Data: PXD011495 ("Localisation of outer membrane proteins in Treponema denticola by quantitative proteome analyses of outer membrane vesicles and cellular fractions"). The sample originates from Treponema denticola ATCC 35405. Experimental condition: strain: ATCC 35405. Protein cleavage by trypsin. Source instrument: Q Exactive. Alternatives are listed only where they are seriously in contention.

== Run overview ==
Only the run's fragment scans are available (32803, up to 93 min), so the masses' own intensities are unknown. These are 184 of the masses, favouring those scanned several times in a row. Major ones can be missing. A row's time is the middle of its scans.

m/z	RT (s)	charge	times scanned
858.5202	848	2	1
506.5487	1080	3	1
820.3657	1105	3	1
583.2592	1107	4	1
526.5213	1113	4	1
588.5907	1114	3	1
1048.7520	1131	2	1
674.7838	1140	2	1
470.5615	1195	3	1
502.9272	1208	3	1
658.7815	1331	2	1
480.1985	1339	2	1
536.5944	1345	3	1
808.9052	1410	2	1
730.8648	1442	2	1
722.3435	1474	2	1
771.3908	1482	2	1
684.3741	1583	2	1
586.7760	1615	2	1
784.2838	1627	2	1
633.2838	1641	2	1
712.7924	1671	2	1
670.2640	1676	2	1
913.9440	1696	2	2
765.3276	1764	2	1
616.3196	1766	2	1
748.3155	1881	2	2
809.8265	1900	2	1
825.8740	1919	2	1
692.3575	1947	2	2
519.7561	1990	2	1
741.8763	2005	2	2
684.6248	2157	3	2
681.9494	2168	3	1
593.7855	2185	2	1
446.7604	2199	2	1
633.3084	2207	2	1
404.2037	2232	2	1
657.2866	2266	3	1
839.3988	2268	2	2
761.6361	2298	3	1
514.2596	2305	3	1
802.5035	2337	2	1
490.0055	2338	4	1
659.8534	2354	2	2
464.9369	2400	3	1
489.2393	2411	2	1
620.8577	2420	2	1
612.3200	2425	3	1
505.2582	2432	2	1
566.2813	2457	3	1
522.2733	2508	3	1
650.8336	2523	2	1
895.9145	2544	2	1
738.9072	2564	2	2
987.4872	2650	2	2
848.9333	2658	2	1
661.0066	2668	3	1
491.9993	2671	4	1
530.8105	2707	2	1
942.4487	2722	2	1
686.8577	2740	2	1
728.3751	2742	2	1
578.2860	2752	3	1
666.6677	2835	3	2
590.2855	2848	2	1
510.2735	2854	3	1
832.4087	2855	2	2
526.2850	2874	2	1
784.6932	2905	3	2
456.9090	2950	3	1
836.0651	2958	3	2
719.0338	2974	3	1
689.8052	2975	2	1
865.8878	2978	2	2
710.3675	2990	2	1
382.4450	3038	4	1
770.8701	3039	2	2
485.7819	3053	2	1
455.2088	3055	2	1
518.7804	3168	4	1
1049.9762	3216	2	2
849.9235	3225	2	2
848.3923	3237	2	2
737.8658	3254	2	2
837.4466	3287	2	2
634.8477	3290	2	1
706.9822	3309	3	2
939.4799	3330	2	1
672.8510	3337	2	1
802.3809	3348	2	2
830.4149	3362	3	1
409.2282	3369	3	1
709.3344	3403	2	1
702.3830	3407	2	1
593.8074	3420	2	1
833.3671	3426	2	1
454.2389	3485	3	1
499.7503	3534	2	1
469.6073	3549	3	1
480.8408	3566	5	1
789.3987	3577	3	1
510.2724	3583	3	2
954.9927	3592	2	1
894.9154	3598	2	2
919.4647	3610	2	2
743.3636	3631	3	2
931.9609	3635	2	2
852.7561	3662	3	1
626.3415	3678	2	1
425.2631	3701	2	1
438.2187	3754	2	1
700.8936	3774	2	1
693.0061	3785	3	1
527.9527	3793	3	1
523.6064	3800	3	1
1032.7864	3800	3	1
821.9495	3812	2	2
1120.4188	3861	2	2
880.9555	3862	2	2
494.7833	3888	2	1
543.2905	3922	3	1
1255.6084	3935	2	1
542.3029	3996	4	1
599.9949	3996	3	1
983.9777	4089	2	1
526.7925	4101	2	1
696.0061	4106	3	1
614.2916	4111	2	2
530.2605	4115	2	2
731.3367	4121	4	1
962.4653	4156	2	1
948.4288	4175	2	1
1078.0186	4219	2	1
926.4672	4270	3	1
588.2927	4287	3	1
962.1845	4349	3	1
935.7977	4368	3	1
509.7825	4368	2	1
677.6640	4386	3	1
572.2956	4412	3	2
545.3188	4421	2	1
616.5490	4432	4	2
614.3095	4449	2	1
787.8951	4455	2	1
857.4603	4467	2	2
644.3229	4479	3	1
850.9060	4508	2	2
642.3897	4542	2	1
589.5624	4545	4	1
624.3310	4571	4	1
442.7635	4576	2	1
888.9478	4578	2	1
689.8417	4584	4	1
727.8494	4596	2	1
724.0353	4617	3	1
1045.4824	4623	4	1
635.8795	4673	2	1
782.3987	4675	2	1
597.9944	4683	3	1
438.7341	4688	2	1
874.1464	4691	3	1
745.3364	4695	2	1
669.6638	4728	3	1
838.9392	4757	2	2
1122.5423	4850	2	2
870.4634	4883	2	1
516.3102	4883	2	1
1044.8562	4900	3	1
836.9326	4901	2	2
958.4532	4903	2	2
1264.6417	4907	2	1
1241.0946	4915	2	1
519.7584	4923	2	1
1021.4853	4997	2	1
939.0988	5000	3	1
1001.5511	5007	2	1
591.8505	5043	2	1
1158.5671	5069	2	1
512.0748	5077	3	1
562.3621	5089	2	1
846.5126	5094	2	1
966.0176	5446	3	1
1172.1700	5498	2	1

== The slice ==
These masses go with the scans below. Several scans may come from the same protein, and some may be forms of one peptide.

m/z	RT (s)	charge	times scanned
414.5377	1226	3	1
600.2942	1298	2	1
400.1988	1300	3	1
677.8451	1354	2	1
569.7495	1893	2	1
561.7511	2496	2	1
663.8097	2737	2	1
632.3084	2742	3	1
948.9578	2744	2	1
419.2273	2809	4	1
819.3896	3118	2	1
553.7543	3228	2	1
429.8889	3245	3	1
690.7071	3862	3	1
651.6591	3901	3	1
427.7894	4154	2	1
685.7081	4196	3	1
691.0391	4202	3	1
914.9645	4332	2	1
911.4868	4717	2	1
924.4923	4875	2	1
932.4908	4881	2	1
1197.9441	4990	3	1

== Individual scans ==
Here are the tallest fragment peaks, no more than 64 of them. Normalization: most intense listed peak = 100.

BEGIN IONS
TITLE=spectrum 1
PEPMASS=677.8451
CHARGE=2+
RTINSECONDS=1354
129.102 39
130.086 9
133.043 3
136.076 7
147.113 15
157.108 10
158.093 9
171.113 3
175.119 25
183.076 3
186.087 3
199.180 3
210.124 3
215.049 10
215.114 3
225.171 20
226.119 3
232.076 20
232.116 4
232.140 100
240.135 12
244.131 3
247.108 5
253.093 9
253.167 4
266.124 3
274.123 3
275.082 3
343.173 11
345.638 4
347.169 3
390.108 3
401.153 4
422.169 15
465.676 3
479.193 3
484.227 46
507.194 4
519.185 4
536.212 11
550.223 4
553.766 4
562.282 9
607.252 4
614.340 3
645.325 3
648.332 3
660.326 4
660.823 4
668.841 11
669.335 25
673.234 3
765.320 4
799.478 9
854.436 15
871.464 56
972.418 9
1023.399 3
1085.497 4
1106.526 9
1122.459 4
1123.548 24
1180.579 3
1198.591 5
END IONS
Call: RIIGQSTDHDGR
Confidence in the match: 99%
Next best: n/a
Protein: Glycine cleavage system P protein, subunit 1 (gcvP1, Q73M84)
Marked peaks: 175.119 y1, 232.140 y2, 347.169 y3, 484.227 y4, 972.418 y9, 1085.497 y10, 1198.591 y11, 871.464 b8, 1123.548 b10, 562.282 b10++, 1180.579 b11, 157.108 y1-H2O, 158.093 y1-NH3, 215.114 y2-NH3, 253.167 b2-NH3, 854.436 b8-NH3, 1106.526 b10-NH3, 553.766 b10-NH3++, 668.841 p-H2O++, 669.335 p-NH3++, 171.113 int. IG, 186.087 int. GQ, 253.093 int. DH

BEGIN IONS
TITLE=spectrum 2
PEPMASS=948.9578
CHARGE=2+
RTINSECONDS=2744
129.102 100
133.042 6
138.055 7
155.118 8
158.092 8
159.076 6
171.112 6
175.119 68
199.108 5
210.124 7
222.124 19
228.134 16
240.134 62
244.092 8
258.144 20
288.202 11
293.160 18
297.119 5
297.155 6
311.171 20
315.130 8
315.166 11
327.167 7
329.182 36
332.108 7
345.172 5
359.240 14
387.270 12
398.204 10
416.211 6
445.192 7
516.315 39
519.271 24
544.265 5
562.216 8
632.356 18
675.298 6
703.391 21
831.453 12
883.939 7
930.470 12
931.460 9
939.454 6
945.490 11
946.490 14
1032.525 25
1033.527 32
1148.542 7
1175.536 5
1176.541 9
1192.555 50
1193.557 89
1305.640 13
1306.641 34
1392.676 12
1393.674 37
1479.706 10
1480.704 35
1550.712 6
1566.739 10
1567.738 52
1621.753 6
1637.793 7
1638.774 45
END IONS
Call: EKASSSIC[Carbamidomethyl]SNQALC[Carbamidomethyl]ALR selected as M+2
Confidence in the match: 90%
Next best: n/a
Protein: Glycine cleavage system P protein, subunit 1 (gcvP1, Q73M84)
Marked peaks: 175.119 y1, 288.202 y2, 359.240 y3, 519.271 y4, 632.356 y5, 703.391 y6, 831.453 y7, 945.490 y8, 1032.525 y9, 1192.555 y10, 1305.640 y11, 1392.676 y12, 1479.706 y13, 1566.739 y14, 258.144 b2, 329.182 b3, 416.211 b4, 158.092 y1-NH3, 1175.536 y10-NH3, 240.134 b2-H2O, 311.171 b3-H2O, 398.204 b4-H2O, 939.454 p-NH3++, 133.042 immonium C(cam), 946.490 y8 M+1, 1033.527 y9 M+1, 1176.541 y10-NH3 M+1, 1193.557 y10 M+1, 1306.641 y11 M+1, 1393.674 y12 M+1, 1480.704 y13 M+1, 1567.738 y14 M+1

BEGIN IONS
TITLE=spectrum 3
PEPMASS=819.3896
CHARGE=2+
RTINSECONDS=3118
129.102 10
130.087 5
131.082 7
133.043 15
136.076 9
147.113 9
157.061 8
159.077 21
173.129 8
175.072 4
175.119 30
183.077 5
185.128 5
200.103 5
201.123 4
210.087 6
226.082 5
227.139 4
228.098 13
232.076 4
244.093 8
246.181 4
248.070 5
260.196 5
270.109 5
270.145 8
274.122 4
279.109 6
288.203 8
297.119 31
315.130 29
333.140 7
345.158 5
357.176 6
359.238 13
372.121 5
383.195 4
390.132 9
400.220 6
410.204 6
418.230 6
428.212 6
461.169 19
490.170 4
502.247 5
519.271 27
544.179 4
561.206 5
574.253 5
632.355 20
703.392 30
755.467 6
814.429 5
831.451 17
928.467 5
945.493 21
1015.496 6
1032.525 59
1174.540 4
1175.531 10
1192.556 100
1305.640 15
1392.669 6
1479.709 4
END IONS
Call: ASSSIC[Carbamidomethyl]SNQALC[Carbamidomethyl]ALR
Confidence in the match: 99%
Next best: n/a
Protein: Glycine cleavage system P protein, subunit 1 (gcvP1, Q73M84)
Marked peaks: 175.119 y1, 288.203 y2, 359.238 y3, 519.271 y4, 632.355 y5, 703.392 y6, 831.451 y7, 945.493 y8, 1032.525 y9, 1192.556 y10, 1305.640 y11, 1392.669 y12, 1479.709 y13, 159.077 b2, 333.140 b4, 502.247 y4-NH3, 814.429 y7-NH3, 928.467 y8-NH3, 1015.496 y9-NH3, 1174.540 y10-H2O, 1175.531 y10-NH3, 228.098 b3-H2O, 315.130 b4-H2O, 428.212 b5-H2O, 131.082 a2, 157.061 int. SS-H2O, 173.129 int. SI-CO, 175.072 int. SS, 185.128 int. AL, 200.103 int. QA, 201.123 int. SI, 232.076 int. C[Carbamidomethyl]A, 248.070 int. C[Carbamidomethyl]S, 274.122 int. IC[Carbamidomethyl], 345.158 int. ALC[Carbamidomethyl], 490.170 int. C[Carbamidomethyl]SNQ, 133.043 immonium C(cam)

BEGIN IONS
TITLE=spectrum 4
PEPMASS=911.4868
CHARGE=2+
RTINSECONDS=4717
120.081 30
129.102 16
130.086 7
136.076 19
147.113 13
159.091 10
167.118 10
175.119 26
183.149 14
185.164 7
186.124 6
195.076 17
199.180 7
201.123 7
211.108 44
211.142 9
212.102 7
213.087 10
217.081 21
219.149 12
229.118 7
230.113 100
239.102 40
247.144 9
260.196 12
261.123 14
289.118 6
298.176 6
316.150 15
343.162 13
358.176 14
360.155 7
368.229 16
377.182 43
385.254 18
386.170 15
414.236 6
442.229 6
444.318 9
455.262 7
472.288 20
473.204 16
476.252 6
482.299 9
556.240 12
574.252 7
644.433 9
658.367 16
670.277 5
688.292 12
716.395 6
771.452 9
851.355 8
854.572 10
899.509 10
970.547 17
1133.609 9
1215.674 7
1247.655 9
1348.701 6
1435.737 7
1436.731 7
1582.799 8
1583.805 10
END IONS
Call: TQFVMSC[Carbamidomethyl]NPISLAILK
Confidence in the match: 99%
Next best: n/a
Protein: Glycine cleavage system P protein, subunit 1 (gcvP1, Q73M84)
Marked peaks: 147.113 y1, 260.196 y2, 444.318 y4, 644.433 y6, 854.572 y8, 1215.674 y11, 230.113 b2, 377.182 b3, 476.252 b4, 129.102 y1-H2O, 130.086 y1-NH3, 212.102 b2-H2O, 213.087 b2-NH3, 360.155 b3-NH3, 298.176 int. PIS, 482.299 int. PISLA, 120.081 immonium F

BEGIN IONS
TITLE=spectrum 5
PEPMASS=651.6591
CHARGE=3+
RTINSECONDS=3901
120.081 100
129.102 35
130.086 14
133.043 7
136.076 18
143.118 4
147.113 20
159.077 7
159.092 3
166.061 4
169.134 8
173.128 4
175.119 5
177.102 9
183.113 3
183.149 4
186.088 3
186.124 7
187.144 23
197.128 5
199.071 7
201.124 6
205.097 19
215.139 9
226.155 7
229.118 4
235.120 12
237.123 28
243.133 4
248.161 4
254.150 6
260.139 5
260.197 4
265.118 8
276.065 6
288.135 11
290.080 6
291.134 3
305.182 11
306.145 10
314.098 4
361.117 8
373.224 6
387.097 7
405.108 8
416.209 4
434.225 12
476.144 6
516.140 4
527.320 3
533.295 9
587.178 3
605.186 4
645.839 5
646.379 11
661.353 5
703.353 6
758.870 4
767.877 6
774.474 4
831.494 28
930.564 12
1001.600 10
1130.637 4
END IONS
Call: FGTIEDC[Carbamidomethyl]EAVGKLVEGTK
Confidence in the match: 99%
Next best: n/a
Protein: Glycine cleavage system P protein, subunit 1 (gcvP1, Q73M84)
Marked peaks: 147.113 y1, 248.161 y2, 305.182 y3, 434.225 y4, 533.295 y5, 646.379 y6, 774.474 y7, 831.494 y8, 930.564 y9, 1001.600 y10, 1130.637 y11, 645.839 y12++, 703.353 y13++, 767.877 y14++, 205.097 b2, 306.145 b3, 129.102 y1-H2O, 130.086 y1-NH3, 758.870 y14-H2O++, 288.135 b3-H2O, 177.102 a2, 159.077 int. GT, 186.124 int. GK, 187.144 int. TI-CO, 197.128 int. TI-H2O, 201.124 int. VE-CO, 215.139 int. TI, 229.118 int. VE, 243.133 int. IE, 276.065 int. DC[Carbamidomethyl], 290.080 int. C[Carbamidomethyl]E, 361.117 int. C[Carbamidomethyl]EA, 387.097 int. EDC[Carbamidomethyl]-H2O, 405.108 int. EDC[Carbamidomethyl], 476.144 int. DC[Carbamidomethyl]EA, 120.081 immonium F, 133.043 immonium C(cam)

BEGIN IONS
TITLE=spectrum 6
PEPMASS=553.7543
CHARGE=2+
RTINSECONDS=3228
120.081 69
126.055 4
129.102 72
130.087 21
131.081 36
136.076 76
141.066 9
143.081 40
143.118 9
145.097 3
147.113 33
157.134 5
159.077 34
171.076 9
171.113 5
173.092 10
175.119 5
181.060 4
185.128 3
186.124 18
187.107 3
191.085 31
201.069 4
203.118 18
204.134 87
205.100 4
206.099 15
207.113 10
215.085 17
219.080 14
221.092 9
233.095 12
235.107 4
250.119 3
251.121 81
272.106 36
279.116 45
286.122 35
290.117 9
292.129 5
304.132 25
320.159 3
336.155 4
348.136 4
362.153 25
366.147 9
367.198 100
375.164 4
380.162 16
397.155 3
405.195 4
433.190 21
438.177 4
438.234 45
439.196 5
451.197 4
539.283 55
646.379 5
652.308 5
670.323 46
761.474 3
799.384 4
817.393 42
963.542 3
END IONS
Call: ASMFMTAYGK
Confidence in the match: 99%
Next best: n/a
Protein: Glycine cleavage system P protein, subunit 1 (gcvP1, Q73M84)
Marked peaks: 147.113 y1, 204.134 y2, 367.198 y3, 438.234 y4, 539.283 y5, 670.323 y6, 817.393 y7, 159.077 b2, 290.117 b3, 129.102 y1-H2O, 130.087 y1-NH3, 186.124 y2-H2O, 187.107 y2-NH3, 652.308 y6-H2O, 799.384 y7-H2O, 141.066 b2-H2O, 272.106 b3-H2O, 131.081 a2, 145.097 int. TA-CO, 173.092 int. TA, 191.085 int. SM-CO, 201.069 int. SM-H2O, 205.100 int. MT-CO, 207.113 int. AY-CO, 215.085 int. MT-H2O, 219.080 int. SM, 221.092 int. YG, 233.095 int. MT, 235.107 int. AY, 251.121 int. MF-CO, 279.116 int. MF, 286.122 int. MTA-H2O, 292.129 int. AYG, 304.132 int. MTA, 336.155 int. TAY, 348.136 int. SMF-H2O, 362.153 int. FMT-H2O, 366.147 int. SMF, 380.162 int. FMT, 120.081 immonium F, 136.076 immonium Y

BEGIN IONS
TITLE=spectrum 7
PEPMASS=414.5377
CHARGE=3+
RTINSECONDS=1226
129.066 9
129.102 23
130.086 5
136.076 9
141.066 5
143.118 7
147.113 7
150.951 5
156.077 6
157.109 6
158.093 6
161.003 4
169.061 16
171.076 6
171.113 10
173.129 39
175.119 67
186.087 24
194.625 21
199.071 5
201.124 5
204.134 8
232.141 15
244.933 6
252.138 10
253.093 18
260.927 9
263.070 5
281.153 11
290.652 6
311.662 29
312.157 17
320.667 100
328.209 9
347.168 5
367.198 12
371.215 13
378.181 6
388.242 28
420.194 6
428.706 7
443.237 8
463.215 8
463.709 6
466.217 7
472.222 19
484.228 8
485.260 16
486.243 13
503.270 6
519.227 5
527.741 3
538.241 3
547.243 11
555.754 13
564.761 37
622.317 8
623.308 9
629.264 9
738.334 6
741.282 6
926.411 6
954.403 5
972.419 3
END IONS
Call: IGQSTDHDGRR
Confidence in the match: 99%
Next best: n/a
Protein: Glycine cleavage system P protein, subunit 1 (gcvP1, Q73M84)
Marked peaks: 175.119 y1, 388.242 y3, 194.625 y3++, 503.270 y4, 252.138 y4++, 320.667 y5++, 378.181 y6++, 428.706 y7++, 472.222 y8++, 564.761 y10++, 171.113 b2, 157.109 y1-H2O, 158.093 y1-NH3, 371.215 y3-NH3, 485.260 y4-H2O, 486.243 y4-NH3, 622.317 y5-H2O, 623.308 y5-NH3, 311.662 y5-H2O++, 312.157 y5-NH3++, 738.334 y6-NH3, 420.194 y7-NH3++, 926.411 y8-NH3, 463.215 y8-H2O++, 463.709 y8-NH3++, 527.741 y9-NH3++, 555.754 y10-H2O++, 143.118 a2, 186.087 int. GQ, 253.093 int. DH, 466.217 int. HDGR

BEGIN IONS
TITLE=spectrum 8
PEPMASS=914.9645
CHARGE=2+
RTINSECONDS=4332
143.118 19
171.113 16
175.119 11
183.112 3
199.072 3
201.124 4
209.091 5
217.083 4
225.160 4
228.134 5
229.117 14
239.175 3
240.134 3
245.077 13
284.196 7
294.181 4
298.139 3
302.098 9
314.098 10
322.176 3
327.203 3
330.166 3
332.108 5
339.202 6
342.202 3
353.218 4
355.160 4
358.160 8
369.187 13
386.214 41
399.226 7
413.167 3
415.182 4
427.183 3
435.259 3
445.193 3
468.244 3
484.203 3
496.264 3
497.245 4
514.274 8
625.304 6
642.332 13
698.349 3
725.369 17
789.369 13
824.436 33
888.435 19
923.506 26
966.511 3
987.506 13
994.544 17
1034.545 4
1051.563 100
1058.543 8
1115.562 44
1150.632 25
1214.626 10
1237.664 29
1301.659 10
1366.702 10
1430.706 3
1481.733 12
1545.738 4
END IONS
Call: GLLDESVGAVVM[Oxidation]QQPNR
Confidence in the match: 99%
Next best: n/a
Protein: Glycine cleavage system P protein, subunit 1 (gcvP1, Q73M84)
Marked peaks: 175.119 y1, 386.214 y3, 514.274 y4, 642.332 y5, 789.369 y6, 888.435 y7, 987.506 y8, 1058.543 y9, 1115.562 y10, 1214.626 y11, 1301.659 y12, 1430.706 y13, 1545.738 y14, 171.113 b2, 284.196 b3, 399.226 b4, 369.187 y3-NH3, 496.264 y4-H2O, 497.245 y4-NH3, 625.304 y5-NH3, 725.369 y6-CH4SO, 824.436 y7-CH4SO, 923.506 y8-CH4SO, 994.544 y9-CH4SO, 1051.563 y10-CH4SO, 1150.632 y11-CH4SO, 1237.664 y12-CH4SO, 1366.702 y13-CH4SO, 1481.733 y14-CH4SO, 143.118 a2, 228.134 int. VGA, 314.098 int. DES-H2O, 327.203 int. VGAV, 332.108 int. DES, 342.202 int. LLD, 358.160 int. LDE, 445.193 int. LDES

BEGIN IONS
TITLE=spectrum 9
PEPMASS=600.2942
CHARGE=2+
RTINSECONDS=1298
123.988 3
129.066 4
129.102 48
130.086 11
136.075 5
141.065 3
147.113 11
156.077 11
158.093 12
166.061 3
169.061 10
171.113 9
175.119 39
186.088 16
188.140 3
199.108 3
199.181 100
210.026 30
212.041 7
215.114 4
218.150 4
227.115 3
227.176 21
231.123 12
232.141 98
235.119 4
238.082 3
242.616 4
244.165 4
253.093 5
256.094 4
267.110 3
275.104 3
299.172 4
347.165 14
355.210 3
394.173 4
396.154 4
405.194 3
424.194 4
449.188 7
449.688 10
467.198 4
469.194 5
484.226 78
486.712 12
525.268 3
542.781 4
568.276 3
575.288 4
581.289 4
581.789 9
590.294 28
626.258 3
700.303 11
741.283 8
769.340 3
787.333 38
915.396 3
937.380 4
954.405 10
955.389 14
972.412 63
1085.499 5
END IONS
Call: IIGQSTDHDGR selected as M+1
Confidence in the match: 99%
Next best: n/a
Protein: Glycine cleavage system P protein, subunit 1 (gcvP1, Q73M84)
Marked peaks: 175.119 y1, 232.141 y2, 347.165 y3, 484.226 y4, 700.303 y6, 787.333 y7, 394.173 y7++, 915.396 y8, 972.412 y9, 486.712 y9++, 1085.499 y10, 227.176 b2, 158.093 y1-NH3, 215.114 y2-NH3, 467.198 y4-NH3, 449.688 y8-NH3++, 954.405 y9-H2O, 955.389 y9-NH3, 199.181 a2, 171.113 int. IG, 186.088 int. GQ, 253.093 int. DH, 299.172 int. IGQ

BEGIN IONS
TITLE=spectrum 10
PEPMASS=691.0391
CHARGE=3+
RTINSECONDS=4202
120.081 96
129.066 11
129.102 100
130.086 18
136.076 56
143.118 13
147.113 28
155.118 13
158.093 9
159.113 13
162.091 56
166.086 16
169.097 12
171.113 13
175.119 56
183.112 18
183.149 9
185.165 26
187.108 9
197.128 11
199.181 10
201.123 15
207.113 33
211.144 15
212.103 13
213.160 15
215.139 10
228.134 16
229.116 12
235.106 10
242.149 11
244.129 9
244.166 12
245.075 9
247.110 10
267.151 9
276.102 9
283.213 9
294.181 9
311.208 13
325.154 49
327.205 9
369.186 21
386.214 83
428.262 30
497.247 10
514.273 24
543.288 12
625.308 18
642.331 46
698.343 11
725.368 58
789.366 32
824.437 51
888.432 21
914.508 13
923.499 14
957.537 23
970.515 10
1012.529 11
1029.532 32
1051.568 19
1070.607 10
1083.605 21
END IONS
Call: IKGLLDESVGAVVM[Oxidation]QQPNR selected as M+1
Confidence in the match: 90%
Next best: n/a
Protein: Glycine cleavage system P protein, subunit 1 (gcvP1, Q73M84)
Marked peaks: 175.119 y1, 386.214 y3, 514.273 y4, 642.331 y5, 789.366 y6, 888.432 y7, 1083.605 b11, 158.093 y1-NH3, 369.186 y3-NH3, 497.247 y4-NH3, 625.308 y5-NH3, 725.368 y6-CH4SO, 824.437 y7-CH4SO, 1051.568 y10-CH4SO, 228.134 int. VGA, 244.129 int. SVG, 327.205 int. VGAV

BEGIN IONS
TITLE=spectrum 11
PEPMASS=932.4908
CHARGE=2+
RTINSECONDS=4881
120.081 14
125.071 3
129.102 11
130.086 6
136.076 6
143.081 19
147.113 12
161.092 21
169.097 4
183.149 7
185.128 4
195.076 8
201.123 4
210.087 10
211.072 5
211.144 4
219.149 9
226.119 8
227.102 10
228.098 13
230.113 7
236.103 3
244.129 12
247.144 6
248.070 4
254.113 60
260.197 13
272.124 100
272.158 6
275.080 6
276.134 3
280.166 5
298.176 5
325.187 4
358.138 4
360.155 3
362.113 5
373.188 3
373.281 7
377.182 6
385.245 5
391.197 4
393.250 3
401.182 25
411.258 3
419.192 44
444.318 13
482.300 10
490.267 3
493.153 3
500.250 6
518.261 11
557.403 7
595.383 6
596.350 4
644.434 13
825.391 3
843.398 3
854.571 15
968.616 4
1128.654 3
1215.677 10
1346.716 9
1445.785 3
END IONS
Relative to scan 4, this peptide measures about 42.01 Da heavier. Shared peaks include that scan's y1, y2, y4, y6, y8 and y11. Shifted by that mass: scan 4's b2 to 272.124, b3 to 419.192, b4 to 518.261.
Call: [Acetyl]-TQFVMSC[Carbamidomethyl]NPISLAILK
Confidence in the match: 90%
Next best: n/a
Protein: Glycine cleavage system P protein, subunit 1 (gcvP1, Q73M84)
Marked peaks: 147.113 y1, 260.197 y2, 373.281 y3, 444.318 y4, 557.403 y5, 644.434 y6, 854.571 y8, 968.616 y9, 1128.654 y10, 1215.677 y11, 1346.716 y12, 1445.785 y13, 272.124 b2, 419.192 b3, 518.261 b4, 129.102 y1-H2O, 130.086 y1-NH3, 254.113 b2-H2O, 401.182 b3-H2O, 500.250 b4-H2O, 244.129 a2, 391.197 a3, 490.267 a4, 183.149 int. PI-CO, 185.128 int. LA, 201.123 int. IS, 211.144 int. PI, 219.149 int. FV-CO, 247.144 int. FV, 248.070 int. SC[Carbamidomethyl], 272.158 int. SLA, 275.080 int. C[Carbamidomethyl]N, 276.134 int. QF, 280.166 int. PIS-H2O, 298.176 int. PIS, 325.187 int. NPI, 362.113 int. SC[Carbamidomethyl]N, 385.245 int. ISLA, 411.258 int. PISL, 482.300 int. PISLA, 493.153 int. MSC[Carbamidomethyl]N, 595.383 int. PISLAI, 120.081 immonium F

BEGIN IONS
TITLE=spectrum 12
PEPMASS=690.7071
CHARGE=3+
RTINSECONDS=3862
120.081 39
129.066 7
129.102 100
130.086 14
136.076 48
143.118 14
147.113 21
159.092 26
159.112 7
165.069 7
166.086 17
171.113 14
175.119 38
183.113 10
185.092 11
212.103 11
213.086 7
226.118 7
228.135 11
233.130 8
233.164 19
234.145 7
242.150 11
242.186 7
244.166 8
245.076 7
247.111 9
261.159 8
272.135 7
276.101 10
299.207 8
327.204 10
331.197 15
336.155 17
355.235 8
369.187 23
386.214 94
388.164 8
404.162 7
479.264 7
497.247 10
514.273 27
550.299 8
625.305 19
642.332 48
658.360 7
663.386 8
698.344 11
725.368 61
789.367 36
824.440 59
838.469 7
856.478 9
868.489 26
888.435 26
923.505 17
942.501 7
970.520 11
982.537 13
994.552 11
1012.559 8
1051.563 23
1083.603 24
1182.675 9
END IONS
Compared with scan 8, this peptide measures about 241.19 Da heavier. Recurring here: scan 8's y1, y3, y4, y5, y6 and y7.
Call: IKGLLDESVGAVVM[Oxidation]QQPNR
Confidence in the match: 98%
Next best: n/a
Protein: Glycine cleavage system P protein, subunit 1 (gcvP1, Q73M84)
Marked peaks: 175.119 y1, 386.214 y3, 514.273 y4, 642.332 y5, 789.367 y6, 888.435 y7, 242.186 b2, 299.207 b3, 856.478 b8, 1012.559 b10, 1083.603 b11, 1182.675 b12, 272.135 y2-NH3, 369.187 y3-NH3, 497.247 y4-NH3, 625.305 y5-NH3, 725.368 y6-CH4SO, 824.440 y7-CH4SO, 923.505 y8-CH4SO, 1051.563 y10-CH4SO, 838.469 b8-H2O, 994.552 b10-H2O, 228.135 int. VGA, 327.204 int. VGAV, 404.162 int. M[Oxidation]QQ

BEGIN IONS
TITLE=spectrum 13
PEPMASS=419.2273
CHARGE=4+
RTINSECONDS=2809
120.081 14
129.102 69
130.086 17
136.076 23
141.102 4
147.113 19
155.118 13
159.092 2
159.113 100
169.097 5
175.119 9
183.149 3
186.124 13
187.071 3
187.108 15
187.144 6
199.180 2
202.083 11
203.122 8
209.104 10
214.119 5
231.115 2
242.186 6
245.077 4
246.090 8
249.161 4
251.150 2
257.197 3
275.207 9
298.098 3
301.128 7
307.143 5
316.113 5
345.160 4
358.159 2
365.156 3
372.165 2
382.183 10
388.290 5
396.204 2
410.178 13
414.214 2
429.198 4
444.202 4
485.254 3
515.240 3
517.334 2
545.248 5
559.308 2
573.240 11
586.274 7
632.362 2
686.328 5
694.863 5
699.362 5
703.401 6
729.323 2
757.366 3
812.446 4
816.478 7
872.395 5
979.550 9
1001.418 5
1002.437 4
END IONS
Call: VSVSNAHYLADELKK
Confidence in the match: 99%
Next best: n/a
Protein: Glycine cleavage system P protein, subunit 1 (gcvP1, Q73M84)
Marked peaks: 147.113 y1, 275.207 y2, 388.290 y3, 517.334 y4, 632.362 y5, 703.401 y6, 816.478 y7, 979.550 y8, 694.863 y12++, 187.108 b2, 129.102 y1-H2O, 130.086 y1-NH3, 257.197 y2-H2O, 169.097 b2-H2O, 159.113 a2, 187.071 int. AD, 202.083 int. SN, 209.104 int. AH, 242.186 int. LK, 245.077 int. DE, 301.128 int. HY, 316.113 int. ADE, 358.159 int. DEL, 372.165 int. AHY, 410.178 int. SNAH, 414.214 int. HYL, 429.198 int. LADE, 485.254 int. AHYL, 136.076 immonium Y

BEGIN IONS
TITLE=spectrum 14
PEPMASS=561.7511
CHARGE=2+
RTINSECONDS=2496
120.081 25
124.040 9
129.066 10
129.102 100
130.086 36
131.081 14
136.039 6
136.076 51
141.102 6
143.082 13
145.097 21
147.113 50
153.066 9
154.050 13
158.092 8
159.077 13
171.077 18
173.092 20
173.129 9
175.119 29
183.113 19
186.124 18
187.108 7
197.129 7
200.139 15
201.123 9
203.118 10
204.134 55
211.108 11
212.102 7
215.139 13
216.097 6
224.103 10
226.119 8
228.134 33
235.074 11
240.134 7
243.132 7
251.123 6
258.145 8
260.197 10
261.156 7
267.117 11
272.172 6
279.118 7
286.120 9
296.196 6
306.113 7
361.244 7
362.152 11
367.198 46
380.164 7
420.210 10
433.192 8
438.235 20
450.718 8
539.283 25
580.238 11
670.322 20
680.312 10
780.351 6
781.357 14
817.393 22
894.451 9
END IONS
Relative to scan 6, the neutral mass is about 15.99 Da heavier. Shared peaks include scan 6's b2, y1, y2, y3, y4, y5, y6 and y7. Shifted by that mass: scan 6's b3 to 306.113.
Call: ASM[Oxidation]FMTAYGK
Confidence in the match: 99%
Next best: n/a
Protein: Glycine cleavage system P protein, subunit 1 (gcvP1, Q73M84)
Marked peaks: 147.113 y1, 204.134 y2, 367.198 y3, 438.235 y4, 539.283 y5, 670.322 y6, 817.393 y7, 159.077 b2, 306.113 b3, 129.102 y1-H2O, 130.086 y1-NH3, 186.124 y2-H2O, 187.108 y2-NH3, 131.081 a2, 362.152 int. FMT-H2O, 380.164 int. FMT, 120.081 immonium F, 136.076 immonium Y

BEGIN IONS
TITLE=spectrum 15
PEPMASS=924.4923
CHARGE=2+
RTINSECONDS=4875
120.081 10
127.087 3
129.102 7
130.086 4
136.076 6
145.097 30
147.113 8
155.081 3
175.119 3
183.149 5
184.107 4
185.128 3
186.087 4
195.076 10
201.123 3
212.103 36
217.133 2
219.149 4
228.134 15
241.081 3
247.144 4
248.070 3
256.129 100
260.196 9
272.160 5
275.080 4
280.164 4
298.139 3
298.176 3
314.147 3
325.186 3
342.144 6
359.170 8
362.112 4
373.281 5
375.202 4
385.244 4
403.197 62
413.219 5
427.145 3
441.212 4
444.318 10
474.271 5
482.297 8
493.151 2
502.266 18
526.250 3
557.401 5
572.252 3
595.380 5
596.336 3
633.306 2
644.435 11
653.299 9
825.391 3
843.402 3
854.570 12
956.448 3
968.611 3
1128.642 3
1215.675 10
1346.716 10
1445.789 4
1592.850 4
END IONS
Relative to scan 4, this peptide measures about 26.01 Da heavier. Recurring here: scan 4's y1, y2, y4, y6, y8 and y11. Shifted by that mass: scan 4's b2 to 256.129, b3 to 403.197, b4 to 502.266.
Call: [Delta:H(2)C(2)]-TQFVMSC[Carbamidomethyl]NPISLAILK
Confidence in the match: 90%
Next best: n/a
Protein: Glycine cleavage system P protein, subunit 1 (gcvP1, Q73M84)
Marked peaks: 147.113 y1, 260.196 y2, 373.281 y3, 444.318 y4, 557.401 y5, 644.435 y6, 854.570 y8, 968.611 y9, 1128.642 y10, 1215.675 y11, 1346.716 y12, 1445.789 y13, 1592.850 y14, 256.129 b2, 403.197 b3, 502.266 b4, 633.306 b5, 129.102 y1-H2O, 130.086 y1-NH3, 228.134 a2, 375.202 a3, 474.271 a4, 184.107 int. NP-CO, 185.128 int. LA, 201.123 int. IS, 212.103 int. NP, 219.149 int. FV-CO, 247.144 int. FV, 248.070 int. SC[Carbamidomethyl], 272.160 int. SLA, 275.080 int. C[Carbamidomethyl]N, 280.164 int. PIS-H2O, 298.176 int. PIS, 325.186 int. NPI, 362.112 int. SC[Carbamidomethyl]N, 385.244 int. ISLA, 482.297 int. PISLA, 493.151 int. MSC[Carbamidomethyl]N, 595.380 int. PISLAI, 120.081 immonium F

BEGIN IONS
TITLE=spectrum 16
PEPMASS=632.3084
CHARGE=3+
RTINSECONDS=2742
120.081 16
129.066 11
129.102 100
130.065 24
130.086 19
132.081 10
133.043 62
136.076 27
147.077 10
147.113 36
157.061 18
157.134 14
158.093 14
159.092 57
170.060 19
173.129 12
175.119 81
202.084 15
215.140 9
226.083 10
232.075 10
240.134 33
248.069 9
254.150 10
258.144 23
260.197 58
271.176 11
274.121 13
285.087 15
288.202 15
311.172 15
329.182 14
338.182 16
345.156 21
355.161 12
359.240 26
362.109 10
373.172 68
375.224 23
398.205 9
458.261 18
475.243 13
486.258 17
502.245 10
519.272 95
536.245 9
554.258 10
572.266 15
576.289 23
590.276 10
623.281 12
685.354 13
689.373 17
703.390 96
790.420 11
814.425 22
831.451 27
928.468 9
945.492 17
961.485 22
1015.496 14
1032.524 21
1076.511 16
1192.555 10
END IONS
Compared with scan 3, this peptide measures about 257.14 Da heavier. The peaks in common include that scan's y2, y3, y4, y6, y7, y8, y9 and y10. Moved by the same mass: that scan's b4 to 590.276 (b6 here).
Call: EKASSSIC[Carbamidomethyl]SNQALC[Carbamidomethyl]ALR
Confidence in the match: 99%
Next best: n/a
Protein: Glycine cleavage system P protein, subunit 1 (gcvP1, Q73M84)
Marked peaks: 175.119 y1, 288.202 y2, 359.240 y3, 519.272 y4, 703.390 y6, 831.451 y7, 945.492 y8, 1032.524 y9, 1192.555 y10, 258.144 b2, 329.182 b3, 590.276 b6, 158.093 y1-NH3, 271.176 y2-NH3, 502.245 y4-NH3, 814.425 y7-NH3, 928.468 y8-NH3, 1015.496 y9-NH3, 240.134 b2-H2O, 311.172 b3-H2O, 398.205 b4-H2O, 572.266 b6-H2O, 685.354 b7-H2O, 623.281 b12-H2O++, 202.084 int. SN, 232.075 int. C[Carbamidomethyl]A, 248.069 int. C[Carbamidomethyl]S, 274.121 int. IC[Carbamidomethyl], 345.156 int. ALC[Carbamidomethyl], 133.043 immonium C(cam)

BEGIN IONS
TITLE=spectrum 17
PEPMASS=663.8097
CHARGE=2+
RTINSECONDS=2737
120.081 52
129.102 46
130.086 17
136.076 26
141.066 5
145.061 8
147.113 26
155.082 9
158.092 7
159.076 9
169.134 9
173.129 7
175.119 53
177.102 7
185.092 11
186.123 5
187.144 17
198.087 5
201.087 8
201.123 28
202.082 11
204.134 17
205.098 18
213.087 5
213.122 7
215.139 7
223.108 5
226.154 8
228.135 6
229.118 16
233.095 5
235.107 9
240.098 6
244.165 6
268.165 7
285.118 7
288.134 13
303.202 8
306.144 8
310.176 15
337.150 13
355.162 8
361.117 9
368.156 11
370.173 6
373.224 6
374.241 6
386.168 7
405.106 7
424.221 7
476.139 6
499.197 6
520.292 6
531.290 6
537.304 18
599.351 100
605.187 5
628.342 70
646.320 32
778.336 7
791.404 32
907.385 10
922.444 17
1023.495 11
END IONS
Call: FGTIEDC[Carbamidomethyl]EAVGK selected as M+1
Confidence in the match: 99%
Next best: n/a
Protein: Glycine cleavage system P protein, subunit 1 (gcvP1, Q73M84)
Marked peaks: 147.113 y1, 204.134 y2, 303.202 y3, 374.241 y4, 778.336 y7, 907.385 y8, 205.098 b2, 306.144 b3, 129.102 y1-H2O, 130.086 y1-NH3, 186.123 y2-H2O, 288.134 b3-H2O, 177.102 a2, 120.081 immonium F

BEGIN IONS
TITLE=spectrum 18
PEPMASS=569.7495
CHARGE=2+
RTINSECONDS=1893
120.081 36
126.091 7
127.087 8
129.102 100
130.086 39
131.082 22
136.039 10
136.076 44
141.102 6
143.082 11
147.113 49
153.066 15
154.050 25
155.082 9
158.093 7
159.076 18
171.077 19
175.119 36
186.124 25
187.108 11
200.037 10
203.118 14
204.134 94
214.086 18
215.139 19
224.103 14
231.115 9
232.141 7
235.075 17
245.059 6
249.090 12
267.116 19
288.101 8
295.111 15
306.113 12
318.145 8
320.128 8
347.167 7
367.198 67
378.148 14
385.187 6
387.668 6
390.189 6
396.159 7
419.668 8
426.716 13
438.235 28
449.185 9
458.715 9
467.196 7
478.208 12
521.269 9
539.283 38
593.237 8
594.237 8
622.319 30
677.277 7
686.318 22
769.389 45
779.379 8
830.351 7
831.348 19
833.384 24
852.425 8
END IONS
Relative to scan 14, the neutral mass is about 16.00 Da heavier. The peaks in common include that scan's b2, b3, y1, y2, y3, y4 and y5. Shifted by that mass: scan 14's y6 to 686.318, y7 to 833.384.
Call: ASM[Oxidation]FM[Oxidation]TAYGK
Confidence in the match: 99%
Next best: n/a
Protein: Glycine cleavage system P protein, subunit 1 (gcvP1, Q73M84)
Marked peaks: 147.113 y1, 204.134 y2, 367.198 y3, 438.235 y4, 539.283 y5, 686.318 y6, 833.384 y7, 159.076 b2, 306.113 b3, 129.102 y1-H2O, 130.086 y1-NH3, 186.124 y2-H2O, 187.108 y2-NH3, 521.269 y5-H2O, 622.319 y6-CH4SO, 769.389 y7-CH4SO, 288.101 b3-H2O, 131.082 a2, 235.075 int. SM[Oxidation], 249.090 int. M[Oxidation]T, 267.116 int. M[Oxidation]F-CO, 295.111 int. M[Oxidation]F, 320.128 int. M[Oxidation]TA, 378.148 int. FM[Oxidation]T-H2O, 396.159 int. FM[Oxidation]T, 467.196 int. FM[Oxidation]TA, 120.081 immonium F, 136.076 immonium Y

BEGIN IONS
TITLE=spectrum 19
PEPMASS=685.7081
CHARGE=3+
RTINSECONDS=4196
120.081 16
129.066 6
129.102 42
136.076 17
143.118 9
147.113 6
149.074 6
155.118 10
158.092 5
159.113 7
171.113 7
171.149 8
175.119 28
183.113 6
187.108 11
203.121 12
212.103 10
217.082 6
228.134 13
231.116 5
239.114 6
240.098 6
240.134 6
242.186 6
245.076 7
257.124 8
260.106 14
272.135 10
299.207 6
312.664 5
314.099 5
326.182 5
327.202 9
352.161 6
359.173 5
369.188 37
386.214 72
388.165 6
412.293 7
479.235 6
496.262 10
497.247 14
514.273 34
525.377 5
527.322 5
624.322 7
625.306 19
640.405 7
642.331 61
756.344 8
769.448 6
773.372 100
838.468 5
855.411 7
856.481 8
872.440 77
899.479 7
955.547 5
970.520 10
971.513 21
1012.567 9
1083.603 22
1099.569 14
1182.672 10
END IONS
Call: IKGLLDESVGAVVMQQPNR selected as M+1
Confidence in the match: 98%
Next best: n/a
Protein: Glycine cleavage system P protein, subunit 1 (gcvP1, Q73M84)
Marked peaks: 175.119 y1, 386.214 y3, 514.273 y4, 642.331 y5, 773.372 y6, 872.440 y7, 971.513 y8, 1099.569 y10, 242.186 b2, 299.207 b3, 412.293 b4, 525.377 b5, 640.405 b6, 769.448 b7, 856.481 b8, 955.547 b9, 1012.567 b10, 1083.603 b11, 1182.672 b12, 158.092 y1-NH3, 272.135 y2-NH3, 369.188 y3-NH3, 496.262 y4-H2O, 497.247 y4-NH3, 625.306 y5-NH3, 756.344 y6-NH3, 855.411 y7-NH3, 838.468 b8-H2O, 129.066 int. GA, 143.118 int. GL-CO, 159.113 int. SV-CO, 171.113 int. GL, 187.108 int. SV, 203.121 int. VM-CO, 212.103 int. PN, 217.082 int. ES, 228.134 int. VGA, 231.116 int. VM, 245.076 int. DE, 257.124 int. QQ, 260.106 int. MQ, 327.202 int. VGAV, 359.173 int. VMQ, 388.165 int. MQQ

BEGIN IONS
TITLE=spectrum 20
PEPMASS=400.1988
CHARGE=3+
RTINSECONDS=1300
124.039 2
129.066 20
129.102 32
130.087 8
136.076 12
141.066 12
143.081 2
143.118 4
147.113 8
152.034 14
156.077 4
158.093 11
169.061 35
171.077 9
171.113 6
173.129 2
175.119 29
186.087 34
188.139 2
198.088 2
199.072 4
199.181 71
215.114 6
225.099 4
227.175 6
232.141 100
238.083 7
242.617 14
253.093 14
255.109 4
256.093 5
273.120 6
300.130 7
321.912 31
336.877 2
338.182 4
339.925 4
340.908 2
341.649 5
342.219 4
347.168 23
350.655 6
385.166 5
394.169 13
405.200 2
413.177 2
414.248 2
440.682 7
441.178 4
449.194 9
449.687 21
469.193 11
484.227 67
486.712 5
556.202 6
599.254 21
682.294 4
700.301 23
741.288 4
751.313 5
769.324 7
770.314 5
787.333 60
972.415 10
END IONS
Relative to scan 1, the neutral mass is about 156.10 Da lighter. Recurring here: scan 1's y1, y2, y3, y4 and y9.
Call: IIGQSTDHDGR
Confidence in the match: 99%
Next best: n/a
Protein: Glycine cleavage system P protein, subunit 1 (gcvP1, Q73M84)
Marked peaks: 175.119 y1, 232.141 y2, 347.168 y3, 484.227 y4, 242.617 y4++, 599.254 y5, 300.130 y5++, 700.301 y6, 350.655 y6++, 787.333 y7, 394.169 y7++, 972.415 y9, 486.712 y9++, 227.175 b2, 158.093 y1-NH3, 215.114 y2-NH3, 682.294 y6-H2O, 341.649 y6-H2O++, 769.324 y7-H2O, 770.314 y7-NH3, 385.166 y7-H2O++, 449.194 y8-H2O++, 449.687 y8-NH3++, 199.181 a2, 143.118 int. IG-CO, 171.113 int. IG, 186.087 int. GQ, 225.099 int. DH-CO, 253.093 int. DH, 255.109 int. GQS-H2O, 273.120 int. GQS

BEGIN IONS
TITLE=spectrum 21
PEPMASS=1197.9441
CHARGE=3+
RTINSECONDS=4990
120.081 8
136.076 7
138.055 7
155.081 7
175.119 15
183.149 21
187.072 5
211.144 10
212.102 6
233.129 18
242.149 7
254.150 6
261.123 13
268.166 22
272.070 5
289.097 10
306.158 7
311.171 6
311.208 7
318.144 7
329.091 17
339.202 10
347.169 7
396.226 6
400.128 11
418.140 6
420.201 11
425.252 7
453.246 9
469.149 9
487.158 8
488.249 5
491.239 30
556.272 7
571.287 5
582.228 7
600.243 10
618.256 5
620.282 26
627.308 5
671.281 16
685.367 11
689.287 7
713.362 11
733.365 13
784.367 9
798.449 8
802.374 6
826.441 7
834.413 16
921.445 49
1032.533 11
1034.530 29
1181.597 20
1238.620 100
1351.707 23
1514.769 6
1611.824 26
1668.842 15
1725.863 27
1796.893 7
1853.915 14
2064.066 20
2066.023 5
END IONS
Call: EC[Carbamidomethyl]GASIALGEGQALGLPLGAGGPYLGFLSTIEANMR selected as M+1
Confidence in the match: 98%
Next best: n/a
Protein: Glycine cleavage system P protein, subunit 1 (gcvP1, Q73M84)
Marked peaks: 175.119 y1, 306.158 y2, 420.201 y3, 491.239 y4, 620.282 y5, 733.365 y6, 834.413 y7, 921.445 y8, 1034.530 y9, 1181.597 y10, 1238.620 y11, 1351.707 y12, 1514.769 y13, 1611.824 y14, 1668.842 y15, 1725.863 y16, 1796.893 y17, 1853.915 y18, 2064.066 y20, 1032.533 y20++, 418.140 b4, 618.256 b6, 689.287 b7, 802.374 b8, 272.070 b2-H2O, 329.091 b3-H2O, 400.128 b4-H2O, 487.158 b5-H2O, 600.243 b6-H2O, 671.281 b7-H2O, 784.367 b8-H2O, 155.081 int. GP, 183.149 int. LP-CO, 187.072 int. GE, 211.144 int. LP, 212.102 int. GGP, 233.129 int. PY-CO, 242.149 int. ALG, 261.123 int. PY, 268.166 int. GLP, 289.097 int. C[Carbamidomethyl]GA, 318.144 int. GPY, 339.202 int. PLGA, 396.226 int. PLGAG, 453.246 int. PLGAGG, 120.081 immonium F, 136.076 immonium Y

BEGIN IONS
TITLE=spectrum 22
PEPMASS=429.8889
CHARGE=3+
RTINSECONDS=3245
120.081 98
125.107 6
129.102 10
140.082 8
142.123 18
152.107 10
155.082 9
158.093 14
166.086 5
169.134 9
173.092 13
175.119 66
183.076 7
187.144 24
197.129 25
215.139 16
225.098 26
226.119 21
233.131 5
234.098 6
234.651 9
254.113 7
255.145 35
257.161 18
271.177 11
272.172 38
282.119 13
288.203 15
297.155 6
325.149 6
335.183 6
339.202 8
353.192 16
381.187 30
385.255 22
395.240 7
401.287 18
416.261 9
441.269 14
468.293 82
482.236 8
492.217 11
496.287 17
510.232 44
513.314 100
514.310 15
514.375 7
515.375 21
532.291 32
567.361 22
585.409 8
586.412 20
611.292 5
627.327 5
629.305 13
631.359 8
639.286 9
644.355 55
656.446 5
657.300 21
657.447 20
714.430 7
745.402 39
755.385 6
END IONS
Call: HSGVEFVM[Oxidation]IPR
Confidence in the match: 99%
Next best: n/a
Protein: Glycine cleavage system P protein, subunit 1 (gcvP1, Q73M84)
Marked peaks: 175.119 y1, 272.172 y2, 385.255 y3, 532.291 y4, 631.359 y5, 225.098 b2, 282.119 b3, 381.187 b4, 510.232 b5, 657.300 b6, 158.093 y1-NH3, 255.145 y2-NH3, 468.293 y4-CH4SO, 567.361 y5-CH4SO, 714.430 y6-CH4SO, 492.217 b5-H2O, 639.286 b6-H2O, 353.192 a4, 482.236 a5, 629.305 a6, 120.081 immonium F

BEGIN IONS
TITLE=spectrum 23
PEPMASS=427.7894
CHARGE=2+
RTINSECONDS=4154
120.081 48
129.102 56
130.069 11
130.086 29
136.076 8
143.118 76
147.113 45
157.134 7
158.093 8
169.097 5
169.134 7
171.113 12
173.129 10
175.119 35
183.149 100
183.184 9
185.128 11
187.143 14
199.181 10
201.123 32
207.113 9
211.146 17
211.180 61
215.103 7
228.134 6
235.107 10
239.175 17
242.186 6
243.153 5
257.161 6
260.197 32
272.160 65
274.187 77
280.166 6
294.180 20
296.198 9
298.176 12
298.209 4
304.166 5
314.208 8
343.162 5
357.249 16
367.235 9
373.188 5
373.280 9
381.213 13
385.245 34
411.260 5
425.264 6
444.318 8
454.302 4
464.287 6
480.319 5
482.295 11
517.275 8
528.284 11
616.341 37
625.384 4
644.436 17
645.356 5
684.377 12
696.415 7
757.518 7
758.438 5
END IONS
Against scan 4, this peptide measures about 967.39 Da lighter. Recurring here: that scan's y1, y2, y4 and y6.
Call: PISLAILK
Confidence in the match: 99%
Next best: n/a
Protein: Glycine cleavage system P protein, subunit 1 (gcvP1, Q73M84)
Marked peaks: 147.113 y1, 260.197 y2, 373.280 y3, 444.318 y4, 644.436 y6, 757.518 y7, 211.146 b2, 298.176 b3, 411.260 b4, 482.295 b5, 129.102 y1-H2O, 130.086 y1-NH3, 242.186 y2-H2O, 314.208 y6-NH3++, 280.166 b3-H2O, 464.287 b5-H2O, 183.149 a2, 454.302 a5, 272.160 int. SLA, 385.245 int. ISLA

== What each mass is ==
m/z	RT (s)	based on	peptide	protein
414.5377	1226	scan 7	IGQSTDHDGRR	gcvP1
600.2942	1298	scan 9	IIGQSTDHDGR selected as M+1	gcvP1
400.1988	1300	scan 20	IIGQSTDHDGR	gcvP1
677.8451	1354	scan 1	RIIGQSTDHDGR	gcvP1
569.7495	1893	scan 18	ASM[Oxidation]FM[Oxidation]TAYGK	gcvP1
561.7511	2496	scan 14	ASM[Oxidation]FMTAYGK	gcvP1
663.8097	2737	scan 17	FGTIEDC[Carbamidomethyl]EAVGK selected as M+1	gcvP1
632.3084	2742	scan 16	EKASSSIC[Carbamidomethyl]SNQALC[Carbamidomethyl]ALR	gcvP1
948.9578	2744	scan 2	EKASSSIC[Carbamidomethyl]SNQALC[Carbamidomethyl]ALR selected as M+2	gcvP1
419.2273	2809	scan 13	VSVSNAHYLADELKK	gcvP1
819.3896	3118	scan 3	ASSSIC[Carbamidomethyl]SNQALC[Carbamidomethyl]ALR	gcvP1
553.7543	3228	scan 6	ASMFMTAYGK	gcvP1
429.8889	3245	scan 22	HSGVEFVM[Oxidation]IPR	gcvP1
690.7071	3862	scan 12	IKGLLDESVGAVVM[Oxidation]QQPNR	gcvP1
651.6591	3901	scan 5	FGTIEDC[Carbamidomethyl]EAVGKLVEGTK	gcvP1
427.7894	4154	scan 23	PISLAILK	gcvP1
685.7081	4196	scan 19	IKGLLDESVGAVVMQQPNR selected as M+1	gcvP1
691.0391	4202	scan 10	IKGLLDESVGAVVM[Oxidation]QQPNR selected as M+1	gcvP1
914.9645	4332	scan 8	GLLDESVGAVVM[Oxidation]QQPNR	gcvP1
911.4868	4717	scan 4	TQFVMSC[Carbamidomethyl]NPISLAILK	gcvP1
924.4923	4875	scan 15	[Delta:H(2)C(2)]-TQFVMSC[Carbamidomethyl]NPISLAILK	gcvP1
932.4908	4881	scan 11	[Acetyl]-TQFVMSC[Carbamidomethyl]NPISLAILK	gcvP1
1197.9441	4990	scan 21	EC[Carbamidomethyl]GASIALGEGQALGLPLGAGGPYLGFLSTIEANMR selected as M+1	gcvP1

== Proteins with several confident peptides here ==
- Scans 1, 2, 3, 4, 5, 6, 7, 8, 9, 10, 11, 12, 13, 14, 15, 16, 17, 18, 19, 20, 21, 22 and 23: 15 peptides of Glycine cleavage system P protein, subunit 1 (gcvP1, Q73M84). These scans cover residues 171-181, 191-243, 247-282, 287-299, 315-341 and 350-364 of its 434 residues.